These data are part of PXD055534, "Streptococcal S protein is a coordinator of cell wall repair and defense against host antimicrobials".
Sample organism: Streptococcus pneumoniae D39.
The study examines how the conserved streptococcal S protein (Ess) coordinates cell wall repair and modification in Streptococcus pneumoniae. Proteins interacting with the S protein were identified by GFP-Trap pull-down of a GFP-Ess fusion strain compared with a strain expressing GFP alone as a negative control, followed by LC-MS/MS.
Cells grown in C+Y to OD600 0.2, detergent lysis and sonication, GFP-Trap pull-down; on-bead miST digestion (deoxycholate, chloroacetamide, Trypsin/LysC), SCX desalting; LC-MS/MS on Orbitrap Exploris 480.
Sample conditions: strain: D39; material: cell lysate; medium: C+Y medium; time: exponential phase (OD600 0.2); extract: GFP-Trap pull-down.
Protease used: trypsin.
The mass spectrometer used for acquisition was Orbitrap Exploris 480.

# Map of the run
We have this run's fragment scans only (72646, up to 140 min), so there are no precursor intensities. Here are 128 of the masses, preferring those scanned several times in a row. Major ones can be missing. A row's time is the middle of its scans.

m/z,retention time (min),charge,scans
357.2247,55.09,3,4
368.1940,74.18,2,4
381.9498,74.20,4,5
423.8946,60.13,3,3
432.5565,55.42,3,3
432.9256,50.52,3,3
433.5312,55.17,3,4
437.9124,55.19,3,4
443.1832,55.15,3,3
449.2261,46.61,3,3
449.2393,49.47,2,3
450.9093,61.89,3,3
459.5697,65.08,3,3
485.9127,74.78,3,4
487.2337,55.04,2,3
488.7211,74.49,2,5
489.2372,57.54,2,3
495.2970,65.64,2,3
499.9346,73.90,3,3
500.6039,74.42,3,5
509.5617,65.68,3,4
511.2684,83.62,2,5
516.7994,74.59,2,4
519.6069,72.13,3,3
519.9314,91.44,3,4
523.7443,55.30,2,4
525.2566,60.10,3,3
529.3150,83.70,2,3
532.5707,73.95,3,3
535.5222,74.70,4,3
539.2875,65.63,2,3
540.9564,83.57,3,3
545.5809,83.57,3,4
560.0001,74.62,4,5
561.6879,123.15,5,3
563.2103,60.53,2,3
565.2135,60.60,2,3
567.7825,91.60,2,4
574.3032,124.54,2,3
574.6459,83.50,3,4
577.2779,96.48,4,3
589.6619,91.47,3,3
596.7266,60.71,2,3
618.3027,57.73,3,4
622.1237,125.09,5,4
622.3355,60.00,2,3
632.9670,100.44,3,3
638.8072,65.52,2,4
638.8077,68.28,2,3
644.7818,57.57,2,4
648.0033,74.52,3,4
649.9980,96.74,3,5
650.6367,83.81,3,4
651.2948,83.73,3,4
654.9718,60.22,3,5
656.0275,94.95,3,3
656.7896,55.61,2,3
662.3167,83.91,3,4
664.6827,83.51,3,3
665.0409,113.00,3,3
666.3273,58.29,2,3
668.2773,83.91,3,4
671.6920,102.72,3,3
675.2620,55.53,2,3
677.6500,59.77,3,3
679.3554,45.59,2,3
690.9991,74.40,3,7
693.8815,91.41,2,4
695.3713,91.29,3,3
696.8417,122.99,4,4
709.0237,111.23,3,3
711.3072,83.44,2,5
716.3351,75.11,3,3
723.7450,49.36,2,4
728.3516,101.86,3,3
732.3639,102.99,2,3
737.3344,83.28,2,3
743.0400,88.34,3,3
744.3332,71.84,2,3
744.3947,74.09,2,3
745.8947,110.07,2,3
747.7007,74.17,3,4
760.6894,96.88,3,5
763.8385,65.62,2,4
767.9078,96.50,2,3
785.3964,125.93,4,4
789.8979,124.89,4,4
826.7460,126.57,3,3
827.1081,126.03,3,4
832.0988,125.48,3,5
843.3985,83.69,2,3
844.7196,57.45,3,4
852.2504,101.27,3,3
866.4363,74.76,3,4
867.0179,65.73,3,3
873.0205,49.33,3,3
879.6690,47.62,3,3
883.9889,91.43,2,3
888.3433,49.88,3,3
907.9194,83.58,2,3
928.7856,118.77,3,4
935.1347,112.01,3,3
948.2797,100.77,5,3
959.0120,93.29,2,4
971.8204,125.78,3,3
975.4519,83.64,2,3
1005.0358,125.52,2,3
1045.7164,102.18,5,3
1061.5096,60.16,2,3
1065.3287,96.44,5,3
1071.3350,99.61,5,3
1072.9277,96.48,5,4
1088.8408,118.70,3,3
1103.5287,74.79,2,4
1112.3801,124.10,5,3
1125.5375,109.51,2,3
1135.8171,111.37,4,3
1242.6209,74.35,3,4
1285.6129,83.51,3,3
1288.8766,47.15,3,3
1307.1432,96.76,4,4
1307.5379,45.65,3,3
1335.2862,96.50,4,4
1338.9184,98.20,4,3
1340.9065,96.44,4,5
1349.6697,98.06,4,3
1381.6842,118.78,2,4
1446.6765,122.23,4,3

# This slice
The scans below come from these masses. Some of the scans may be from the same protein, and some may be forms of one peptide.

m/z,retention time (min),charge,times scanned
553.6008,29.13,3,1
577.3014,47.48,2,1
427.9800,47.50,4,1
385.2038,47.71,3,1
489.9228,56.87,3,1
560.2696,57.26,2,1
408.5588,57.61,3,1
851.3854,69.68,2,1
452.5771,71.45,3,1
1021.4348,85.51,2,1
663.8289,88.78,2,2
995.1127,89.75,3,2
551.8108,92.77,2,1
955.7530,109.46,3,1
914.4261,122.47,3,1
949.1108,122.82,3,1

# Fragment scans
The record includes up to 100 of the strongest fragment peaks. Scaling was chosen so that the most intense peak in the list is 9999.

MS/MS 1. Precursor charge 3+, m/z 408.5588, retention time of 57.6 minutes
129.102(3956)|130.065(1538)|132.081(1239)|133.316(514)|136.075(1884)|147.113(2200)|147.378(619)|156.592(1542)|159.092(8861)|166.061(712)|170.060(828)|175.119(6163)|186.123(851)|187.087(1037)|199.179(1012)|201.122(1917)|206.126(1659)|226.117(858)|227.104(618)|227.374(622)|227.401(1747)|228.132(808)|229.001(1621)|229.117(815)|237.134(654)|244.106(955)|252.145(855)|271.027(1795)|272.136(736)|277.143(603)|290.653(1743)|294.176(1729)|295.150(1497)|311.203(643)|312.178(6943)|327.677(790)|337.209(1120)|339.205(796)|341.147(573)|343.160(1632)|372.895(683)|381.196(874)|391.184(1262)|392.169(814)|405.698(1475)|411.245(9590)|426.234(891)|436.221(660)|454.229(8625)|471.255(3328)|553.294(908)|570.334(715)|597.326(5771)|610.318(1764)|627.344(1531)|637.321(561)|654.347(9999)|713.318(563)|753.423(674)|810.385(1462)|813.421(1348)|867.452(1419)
Putative peptide: KDLNVGWVHR (99%)
Source protein: 1,4-beta-N-acetylmuramidase, putative (lytC, A0A0H2ZNC0)
What each peak is:
y2^2: 156.592
immonium W: 159.092
y1: 175.119
int DL-CO: 201.122
y3^2: 206.126
b2-H2O: 226.117
b2-NH3: 227.104
int LN: 228.132
int DL: 229.117
int VH: 237.134
int GW: 244.106
y4-NH3^2: 290.653
y2-NH3: 295.150
y2: 312.178
y5^2: 327.677
b3-H2O: 339.205
int DLN: 343.160
y3: 411.245
b4-NH3: 454.229
b4: 471.255
b5-NH3: 553.294
y4: 597.326
b6-NH3: 610.318
b6: 627.344
y5-NH3: 637.321
y5: 654.347
y6: 753.423
b7: 813.421
y7: 867.452

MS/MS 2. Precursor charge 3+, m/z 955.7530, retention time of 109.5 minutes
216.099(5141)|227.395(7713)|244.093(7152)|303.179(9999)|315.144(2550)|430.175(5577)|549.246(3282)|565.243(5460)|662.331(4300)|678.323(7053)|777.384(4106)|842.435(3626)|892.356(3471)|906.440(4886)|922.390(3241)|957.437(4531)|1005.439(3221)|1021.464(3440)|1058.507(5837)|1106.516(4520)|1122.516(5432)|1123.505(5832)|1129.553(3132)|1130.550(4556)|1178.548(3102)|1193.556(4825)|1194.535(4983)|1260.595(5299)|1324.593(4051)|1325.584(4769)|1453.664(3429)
Putative peptide: NEWQGNYYLTGSGAMATDEVIM[Oxidation]DGAR (90%)
Source protein: 1,4-beta-N-acetylmuramidase, putative (lytC, A0A0H2ZNC0)
What each peak is:
a2: 216.099
b2: 244.093
y3: 303.179
int WQ: 315.144
b3: 430.175
y5: 565.243
y6: 678.323
y7: 777.384
y8-CH4SO: 842.435
b7: 892.356
y8: 906.440
y9: 1021.464
y10: 1122.516
y11-CH4SO: 1129.553
y11: 1193.556
y12-CH4SO: 1260.595
y12: 1324.593

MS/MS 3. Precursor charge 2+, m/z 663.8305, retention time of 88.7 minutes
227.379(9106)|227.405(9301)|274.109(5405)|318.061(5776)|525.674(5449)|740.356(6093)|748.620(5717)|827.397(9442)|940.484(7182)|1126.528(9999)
Putative peptide: LSGELSSYLDSR (90%)
Source protein: HPr kinase/phosphorylase (hprK, Q04JT7)
What each peak is:
y6: 740.356
y7: 827.397
y8: 940.484
y10: 1126.528

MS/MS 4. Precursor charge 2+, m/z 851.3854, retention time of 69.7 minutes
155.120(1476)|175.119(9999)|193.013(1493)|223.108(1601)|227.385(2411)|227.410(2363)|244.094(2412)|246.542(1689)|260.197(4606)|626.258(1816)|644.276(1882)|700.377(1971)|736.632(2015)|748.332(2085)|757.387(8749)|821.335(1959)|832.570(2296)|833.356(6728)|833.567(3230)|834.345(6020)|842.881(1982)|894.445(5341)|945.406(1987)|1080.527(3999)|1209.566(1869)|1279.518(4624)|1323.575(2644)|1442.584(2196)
Putative peptide: YSQNEWHGNYYLK (99%)
Source protein: 1,4-beta-N-acetylmuramidase, putative (lytC, A0A0H2ZNC0)
What each peak is:
a2: 223.108
int NE: 244.094
y2: 260.197
y6: 757.387
p-NH3^2: 842.881
y7: 894.445
y8: 1080.527
y9: 1209.566
b10: 1279.518
b11: 1442.584

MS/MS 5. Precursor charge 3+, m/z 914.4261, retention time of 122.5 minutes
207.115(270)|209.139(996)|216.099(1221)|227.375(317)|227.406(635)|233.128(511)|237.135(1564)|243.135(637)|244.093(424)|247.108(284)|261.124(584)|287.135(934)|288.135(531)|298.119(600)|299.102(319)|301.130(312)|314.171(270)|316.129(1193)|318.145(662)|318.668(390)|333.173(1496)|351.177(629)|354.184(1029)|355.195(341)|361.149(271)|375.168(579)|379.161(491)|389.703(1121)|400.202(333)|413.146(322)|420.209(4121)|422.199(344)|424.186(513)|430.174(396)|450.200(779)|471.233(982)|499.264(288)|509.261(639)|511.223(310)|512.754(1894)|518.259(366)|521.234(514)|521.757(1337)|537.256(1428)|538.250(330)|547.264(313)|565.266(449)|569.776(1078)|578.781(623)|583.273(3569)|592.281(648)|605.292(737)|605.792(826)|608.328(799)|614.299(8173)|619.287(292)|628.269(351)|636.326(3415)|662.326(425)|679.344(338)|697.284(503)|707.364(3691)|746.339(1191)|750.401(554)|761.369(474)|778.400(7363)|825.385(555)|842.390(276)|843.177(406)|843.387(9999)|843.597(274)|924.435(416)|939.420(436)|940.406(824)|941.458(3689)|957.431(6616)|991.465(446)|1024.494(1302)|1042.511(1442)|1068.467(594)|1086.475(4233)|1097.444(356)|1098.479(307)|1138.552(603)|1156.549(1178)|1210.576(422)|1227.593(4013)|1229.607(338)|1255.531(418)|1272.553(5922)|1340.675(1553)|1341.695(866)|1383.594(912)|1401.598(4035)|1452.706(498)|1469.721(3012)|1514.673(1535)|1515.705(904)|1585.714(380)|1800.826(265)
Putative peptide: HVNWVAAYTNALEWENPYYSGEK (99%)
Source protein: 1,4-beta-N-acetylmuramidase, putative (lytC, A0A0H2ZNC0)
What each peak is:
a2: 209.139
int TN: 216.099
int PY-CO: 233.128
b2: 237.135
int LE: 243.135
int EN: 244.093
int PY: 261.124
int TNA: 287.135
int EW-CO: 288.135
int EW-H2O: 298.119
int NW: 301.130
int ALE: 314.171
int EW: 316.129
b5^2: 318.668
y3: 333.173
b3: 351.177
b6^2: 354.184
int YTN-H2O: 361.149
int NPY: 375.168
int YTN: 379.161
b7^2: 389.703
y4: 420.209
y7^2: 422.199
int PYY: 424.186
int WEN: 430.174
int AYTN: 450.200
b8^2: 471.233
int VNWV: 499.264
a4: 509.261
int PYYS: 511.223
b9-H2O^2: 512.754
b9^2: 521.757
b4: 537.256
y5-H2O: 565.266
b10-H2O^2: 569.776
b10^2: 578.781
y5: 583.273
b11-H2O^2: 605.292
b11-NH3^2: 605.792
a5: 608.328
b11^2: 614.299
y10-NH3^2: 628.269
b5: 636.326
b12-NH3^2: 662.326
int PYYSGE: 697.284
b6: 707.364
y6: 746.339
a7: 750.401
b7-NH3: 761.369
b7: 778.400
y7-H2O: 825.385
y7: 843.387
b8-NH3: 924.435
y8-H2O: 939.420
y8-NH3: 940.406
b8: 941.458
y8: 957.431
b9-H2O: 1024.494
b9: 1042.511
y9-H2O: 1068.467
y9: 1086.475
b10-H2O: 1138.552
b10: 1156.549
b11-NH3: 1210.576
b11: 1227.593
y10-NH3: 1255.531
y10: 1272.553
b12: 1340.675
y11-H2O: 1383.594
y11: 1401.598
b13-NH3: 1452.706
b13: 1469.721
y12: 1514.673
y13: 1585.714
y15: 1800.826

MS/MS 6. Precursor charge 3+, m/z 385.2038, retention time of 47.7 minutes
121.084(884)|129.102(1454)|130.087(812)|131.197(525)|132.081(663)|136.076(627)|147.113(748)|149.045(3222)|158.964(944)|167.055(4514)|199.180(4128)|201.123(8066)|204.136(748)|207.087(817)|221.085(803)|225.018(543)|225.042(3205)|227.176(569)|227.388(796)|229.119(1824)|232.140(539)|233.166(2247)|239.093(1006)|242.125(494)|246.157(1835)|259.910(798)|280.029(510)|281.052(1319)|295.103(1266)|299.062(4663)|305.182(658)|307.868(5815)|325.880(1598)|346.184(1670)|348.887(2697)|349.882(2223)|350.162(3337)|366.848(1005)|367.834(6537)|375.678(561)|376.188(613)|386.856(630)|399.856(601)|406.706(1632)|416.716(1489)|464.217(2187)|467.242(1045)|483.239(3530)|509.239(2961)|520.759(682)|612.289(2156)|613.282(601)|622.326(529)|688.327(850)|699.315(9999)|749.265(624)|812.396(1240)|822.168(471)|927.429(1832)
Putative peptide: IIDISEHNGR (99%)
Source protein: 1,4-beta-N-acetylmuramidase, putative (lytC, A0A0H2ZNC0)
What each peak is:
a2: 199.180
b2: 227.176
y2: 232.140
y4^2: 242.125
y3: 346.184
y6^2: 350.162
y7^2: 406.706
y8^2: 464.217
y4: 483.239
y9^2: 520.759
y5: 612.289
y6: 699.315
y7: 812.396
y8: 927.429

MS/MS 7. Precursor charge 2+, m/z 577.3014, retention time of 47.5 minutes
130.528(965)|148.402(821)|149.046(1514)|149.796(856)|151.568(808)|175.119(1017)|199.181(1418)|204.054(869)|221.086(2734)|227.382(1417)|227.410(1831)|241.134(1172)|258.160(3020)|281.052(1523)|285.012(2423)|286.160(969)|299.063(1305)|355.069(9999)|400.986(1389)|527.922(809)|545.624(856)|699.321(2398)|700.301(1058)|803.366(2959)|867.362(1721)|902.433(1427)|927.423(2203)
Putative peptide: IIDISEHNGR (90%)
Source protein: 1,4-beta-N-acetylmuramidase, putative (lytC, A0A0H2ZNC0)
What each peak is:
y1: 175.119
a2: 199.181
y6: 699.321
y8: 927.423

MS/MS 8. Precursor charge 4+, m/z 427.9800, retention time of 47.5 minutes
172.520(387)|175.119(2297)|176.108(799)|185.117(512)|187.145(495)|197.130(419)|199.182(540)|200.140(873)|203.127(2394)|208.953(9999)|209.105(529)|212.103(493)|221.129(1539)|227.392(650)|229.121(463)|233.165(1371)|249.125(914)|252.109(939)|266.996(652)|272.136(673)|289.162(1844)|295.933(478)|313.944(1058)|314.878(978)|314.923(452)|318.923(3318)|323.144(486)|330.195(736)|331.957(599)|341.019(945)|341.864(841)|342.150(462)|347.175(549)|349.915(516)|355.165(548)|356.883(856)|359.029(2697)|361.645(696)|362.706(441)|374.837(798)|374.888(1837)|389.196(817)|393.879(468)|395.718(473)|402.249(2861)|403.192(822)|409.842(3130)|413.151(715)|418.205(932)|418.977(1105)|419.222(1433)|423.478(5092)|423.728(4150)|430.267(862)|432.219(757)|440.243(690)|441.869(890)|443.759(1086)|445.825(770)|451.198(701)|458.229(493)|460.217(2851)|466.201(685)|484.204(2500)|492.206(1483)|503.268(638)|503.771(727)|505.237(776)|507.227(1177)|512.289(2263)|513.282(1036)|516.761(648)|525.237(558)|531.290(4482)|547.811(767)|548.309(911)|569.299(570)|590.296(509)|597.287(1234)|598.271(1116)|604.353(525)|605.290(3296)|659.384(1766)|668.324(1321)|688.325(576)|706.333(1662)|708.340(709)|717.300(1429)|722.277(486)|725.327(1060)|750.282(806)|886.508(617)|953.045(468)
Putative peptide: EDKELAHNIKELNR (99%)
Source protein: 1,4-beta-N-acetylmuramidase, putative (lytC, A0A0H2ZNC0)
What each peak is:
y1: 175.119
y2-NH3: 272.136
y2: 289.162
int AHN: 323.144
y5^2: 330.195
y8^3: 341.864
b3-H2O: 355.165
y13^4: 395.718
y3: 402.249
b7-H2O^2: 403.192
p-H2O^4: 423.478
p-NH3^4: 423.728
y7^2: 443.759
b8-H2O^2: 460.217
b4-H2O: 484.204
y8-NH3^2: 503.771
y8^2: 512.289
y4-H2O: 513.282
b9-H2O^2: 516.761
y4: 531.290
y9^2: 547.811
y9^2 13C: 548.309
b5-H2O: 597.287
b5-NH3: 598.271
y10^2: 604.353
y5: 659.384
b6-H2O: 668.324
y7: 886.508

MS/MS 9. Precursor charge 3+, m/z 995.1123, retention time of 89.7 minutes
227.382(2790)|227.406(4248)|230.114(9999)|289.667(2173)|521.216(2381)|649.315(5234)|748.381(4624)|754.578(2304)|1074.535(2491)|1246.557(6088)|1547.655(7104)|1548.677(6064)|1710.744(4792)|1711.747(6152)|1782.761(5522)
Putative peptide: TQTSAEVQTNAAAYWDGDYYVKDDGSK (90%)
Source protein: 1,4-beta-N-acetylmuramidase, putative (lytC, A0A0H2ZNC0)
What each peak is:
b2: 230.114
y5: 521.216
y6: 649.315
y7: 748.381
y11: 1246.557
y13: 1547.655
y14: 1710.744
y14 13C: 1711.747

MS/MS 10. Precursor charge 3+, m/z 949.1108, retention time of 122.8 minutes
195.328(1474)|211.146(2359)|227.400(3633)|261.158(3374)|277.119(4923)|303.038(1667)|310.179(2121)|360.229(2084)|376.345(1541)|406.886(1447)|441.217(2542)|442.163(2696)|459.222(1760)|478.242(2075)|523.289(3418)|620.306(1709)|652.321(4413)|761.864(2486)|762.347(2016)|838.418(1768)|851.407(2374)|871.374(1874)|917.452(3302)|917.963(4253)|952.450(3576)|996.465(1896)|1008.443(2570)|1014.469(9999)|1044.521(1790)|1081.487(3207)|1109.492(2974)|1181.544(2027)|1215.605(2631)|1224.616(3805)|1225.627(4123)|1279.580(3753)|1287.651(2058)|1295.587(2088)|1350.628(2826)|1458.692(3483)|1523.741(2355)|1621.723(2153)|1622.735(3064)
Putative peptide: KYNMNLSYPIYYDVENWEYVNK (99%)
Source protein: 1,4-beta-N-acetylmuramidase, putative (lytC, A0A0H2ZNC0)
What each peak is:
y2: 261.158
y3: 360.229
int YYD: 442.163
y4: 523.289
y5: 652.321
y6: 838.418
b7: 851.407
y7: 952.450
b8-H2O: 996.465
b8: 1014.469
y8: 1081.487
b10: 1224.616
b10 13C: 1225.627
y10: 1295.587
y21-NH3^2: 1350.628
y12: 1621.723
y12 13C: 1622.735

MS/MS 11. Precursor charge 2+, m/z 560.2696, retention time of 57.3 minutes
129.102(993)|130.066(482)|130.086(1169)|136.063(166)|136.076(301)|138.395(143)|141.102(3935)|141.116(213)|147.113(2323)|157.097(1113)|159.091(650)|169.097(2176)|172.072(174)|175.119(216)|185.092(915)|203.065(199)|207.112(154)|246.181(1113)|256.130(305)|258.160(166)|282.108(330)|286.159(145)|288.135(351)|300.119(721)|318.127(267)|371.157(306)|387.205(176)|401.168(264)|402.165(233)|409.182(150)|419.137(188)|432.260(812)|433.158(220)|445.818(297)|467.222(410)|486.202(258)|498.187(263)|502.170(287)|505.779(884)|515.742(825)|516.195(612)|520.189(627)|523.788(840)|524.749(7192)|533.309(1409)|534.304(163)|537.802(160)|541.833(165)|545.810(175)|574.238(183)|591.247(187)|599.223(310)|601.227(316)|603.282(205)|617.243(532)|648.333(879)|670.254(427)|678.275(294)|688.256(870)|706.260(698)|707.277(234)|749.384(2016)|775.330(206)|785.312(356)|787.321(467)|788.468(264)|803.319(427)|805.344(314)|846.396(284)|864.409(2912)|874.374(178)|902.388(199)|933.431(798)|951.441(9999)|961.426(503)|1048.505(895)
Putative peptide: APSDTDTWVK (99%)
Source protein: 1,4-beta-N-acetylmuramidase, putative (lytC, A0A0H2ZNC0)
What each peak is:
y1-H2O: 129.102
y1-NH3: 130.086
a2: 141.102
y1: 147.113
int PS-CO: 157.097
immonium W: 159.091
b2: 169.097
int PS: 185.092
int SD: 203.065
y2: 246.181
b3: 256.130
int PSD-H2O: 282.108
int TW: 288.135
int PSD: 300.119
int TDT: 318.127
b4: 371.157
int TWV: 387.205
int PSDT: 401.168
y3: 432.260
int DTDT: 433.158
y8-H2O^2: 467.222
y9-H2O^2: 515.742
int PSDTD: 516.195
y9^2: 524.749
y4: 533.309
int PSDTDT: 617.243
y5: 648.333
y6: 749.384
y7-H2O: 846.396
y7: 864.409
y8-H2O: 933.431
y8: 951.441
y9: 1048.505

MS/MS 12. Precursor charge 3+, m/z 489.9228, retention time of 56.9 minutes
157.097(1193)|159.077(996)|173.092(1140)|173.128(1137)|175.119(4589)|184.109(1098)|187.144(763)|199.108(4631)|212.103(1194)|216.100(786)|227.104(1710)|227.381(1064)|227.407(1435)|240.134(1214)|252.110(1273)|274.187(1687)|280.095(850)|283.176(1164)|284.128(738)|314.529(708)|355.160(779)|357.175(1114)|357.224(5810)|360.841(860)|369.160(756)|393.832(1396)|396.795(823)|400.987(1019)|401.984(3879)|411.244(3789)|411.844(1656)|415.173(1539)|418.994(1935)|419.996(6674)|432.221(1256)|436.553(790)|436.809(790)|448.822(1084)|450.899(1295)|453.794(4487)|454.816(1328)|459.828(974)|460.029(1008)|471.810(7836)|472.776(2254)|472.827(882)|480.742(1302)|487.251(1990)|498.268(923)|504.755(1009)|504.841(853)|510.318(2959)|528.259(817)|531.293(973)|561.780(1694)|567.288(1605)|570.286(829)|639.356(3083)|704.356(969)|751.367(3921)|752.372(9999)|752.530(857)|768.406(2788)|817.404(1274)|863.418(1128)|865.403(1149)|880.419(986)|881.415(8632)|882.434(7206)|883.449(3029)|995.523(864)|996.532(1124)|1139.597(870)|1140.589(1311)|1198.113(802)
Putative peptide: VGTAGSLNEEVHVR (99%)
Source protein: Purine nucleoside phosphorylase DeoD-type (deoD, Q04L76)
What each peak is:
b2: 157.097
y1: 175.119
int AGS: 216.100
b3-H2O: 240.134
y2: 274.187
int LNE: 357.175
y3: 411.244
y8^2: 498.268
y4: 510.318
y10-NH3^2: 561.780
y10^2: 570.286
y5: 639.356
y6-NH3: 751.367
y6: 768.406
y7-NH3: 865.403
y7: 882.434
y8: 995.523
y10: 1139.597

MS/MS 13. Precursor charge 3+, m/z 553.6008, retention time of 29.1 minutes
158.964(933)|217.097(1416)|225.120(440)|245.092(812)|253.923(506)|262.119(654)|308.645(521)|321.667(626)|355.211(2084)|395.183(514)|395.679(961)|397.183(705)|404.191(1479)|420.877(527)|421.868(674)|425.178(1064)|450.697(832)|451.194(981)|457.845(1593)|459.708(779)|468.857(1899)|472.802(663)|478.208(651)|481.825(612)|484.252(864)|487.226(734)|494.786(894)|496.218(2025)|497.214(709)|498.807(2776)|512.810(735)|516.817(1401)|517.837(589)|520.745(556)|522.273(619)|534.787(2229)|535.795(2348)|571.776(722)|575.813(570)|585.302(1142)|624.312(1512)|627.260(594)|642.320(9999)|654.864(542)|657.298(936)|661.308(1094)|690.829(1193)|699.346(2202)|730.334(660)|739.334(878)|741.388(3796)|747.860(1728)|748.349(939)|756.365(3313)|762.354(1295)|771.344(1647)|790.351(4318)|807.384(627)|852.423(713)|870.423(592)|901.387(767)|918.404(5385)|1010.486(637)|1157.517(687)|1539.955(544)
Putative peptide: FNNREEQVGTEHAK (99%)
Source protein: 1,4-beta-N-acetylmuramidase, putative (lytC, A0A0H2ZNC0)
What each peak is:
b2-NH3: 245.092
b2: 262.119
y6^2: 321.667
y3: 355.211
b6^2: 395.679
int GTEH: 425.178
b7-H2O^2: 450.697
b7-NH3^2: 451.194
b7^2: 459.708
y4: 484.252
y5: 585.302
y6-H2O: 624.312
y6: 642.320
b5: 661.308
y12-NH3^2: 690.829
y12^2: 699.346
y7: 741.388
y13-NH3^2: 747.860
y13^2: 756.365
a6: 762.354
b6: 790.351
y8-NH3: 852.423
b7-NH3: 901.387
b7: 918.404

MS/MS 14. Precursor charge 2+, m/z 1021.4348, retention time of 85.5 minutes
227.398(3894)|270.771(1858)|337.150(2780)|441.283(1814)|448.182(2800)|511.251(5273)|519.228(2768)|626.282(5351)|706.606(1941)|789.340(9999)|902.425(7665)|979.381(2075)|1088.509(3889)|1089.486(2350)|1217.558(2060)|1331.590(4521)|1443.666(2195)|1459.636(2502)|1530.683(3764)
Putative peptide: SGGYM[Oxidation]AQNEWIYDSNYK (99%)
Source protein: 1,4-beta-N-acetylmuramidase, putative (lytC, A0A0H2ZNC0)
What each peak is:
b5-CH4SO: 448.182
y4: 511.251
y5: 626.282
y6: 789.340
y7: 902.425
y8: 1088.509
y9: 1217.558
y10: 1331.590
y11: 1459.636
y12: 1530.683

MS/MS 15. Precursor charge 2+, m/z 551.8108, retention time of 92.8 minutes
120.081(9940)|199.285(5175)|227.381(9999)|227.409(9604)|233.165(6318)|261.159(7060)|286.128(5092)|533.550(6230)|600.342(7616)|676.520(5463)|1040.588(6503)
Putative peptide: FLLEPDAVAK (60%)
Source protein: Oxidoreductase, short chain dehydrogenase/reductase family protein (SPD_0587, A0A0H2ZMR8), if the peptide is right
What each peak is:
immonium F: 120.081
a2: 233.165
b2: 261.159
b5: 600.342

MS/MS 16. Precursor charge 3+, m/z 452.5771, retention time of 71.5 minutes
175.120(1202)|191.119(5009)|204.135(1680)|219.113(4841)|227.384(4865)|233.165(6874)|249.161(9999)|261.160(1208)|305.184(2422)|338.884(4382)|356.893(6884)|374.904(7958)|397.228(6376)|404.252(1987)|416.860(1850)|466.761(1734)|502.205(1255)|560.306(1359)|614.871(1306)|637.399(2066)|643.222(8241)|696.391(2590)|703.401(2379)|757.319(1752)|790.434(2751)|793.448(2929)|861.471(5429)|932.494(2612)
Putative peptide: YIFAASGELKEK (90%)
Source protein: 1,4-beta-N-acetylmuramidase, putative (lytC, A0A0H2ZNC0)
What each peak is:
a2: 249.161
y3: 404.252
y9^2: 466.761
y6: 703.401
y7: 790.434
y8: 861.471

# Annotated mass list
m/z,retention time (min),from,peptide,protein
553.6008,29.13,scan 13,FNNREEQVGTEHAK,lytC
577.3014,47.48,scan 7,IIDISEHNGR,lytC
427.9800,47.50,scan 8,EDKELAHNIKELNR,lytC
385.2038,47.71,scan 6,IIDISEHNGR,lytC
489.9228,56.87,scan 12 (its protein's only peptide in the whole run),VGTAGSLNEEVHVR,deoD (rests on one peptide)
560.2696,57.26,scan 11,APSDTDTWVK,lytC
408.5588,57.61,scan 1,KDLNVGWVHR,lytC
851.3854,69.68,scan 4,YSQNEWHGNYYLK,lytC
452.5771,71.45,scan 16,YIFAASGELKEK,lytC
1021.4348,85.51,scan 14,SGGYM[Oxidation]AQNEWIYDSNYK,lytC
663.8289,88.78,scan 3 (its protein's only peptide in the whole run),LSGELSSYLDSR,hprK (rests on one peptide)
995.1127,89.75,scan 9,TQTSAEVQTNAAAYWDGDYYVKDDGSK,lytC
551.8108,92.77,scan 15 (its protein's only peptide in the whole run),FLLEPDAVAK (uncertain),"Oxidoreductase, short chain dehydrogenase/reductase family protein (A0A0H2ZMR8), if the peptide is right (rests on one peptide)"
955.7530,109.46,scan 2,NEWQGNYYLTGSGAMATDEVIM[Oxidation]DGAR,lytC
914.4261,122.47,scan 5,HVNWVAAYTNALEWENPYYSGEK,lytC
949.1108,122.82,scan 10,KYNMNLSYPIYYDVENWEYVNK,lytC

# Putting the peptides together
- Scans 1, 2, 4, 5, 6, 7, 8, 9, 10, 11, 13, 14 and 16: 12 peptides of 1,4-beta-N-acetylmuramidase, putative (lytC, A0A0H2ZNC0). These scans cover residues 50-76, 99-128, 224-271, 278-291, 293-302, 328-341, 373-394, 398-407 and 445-467 of its 490 residues.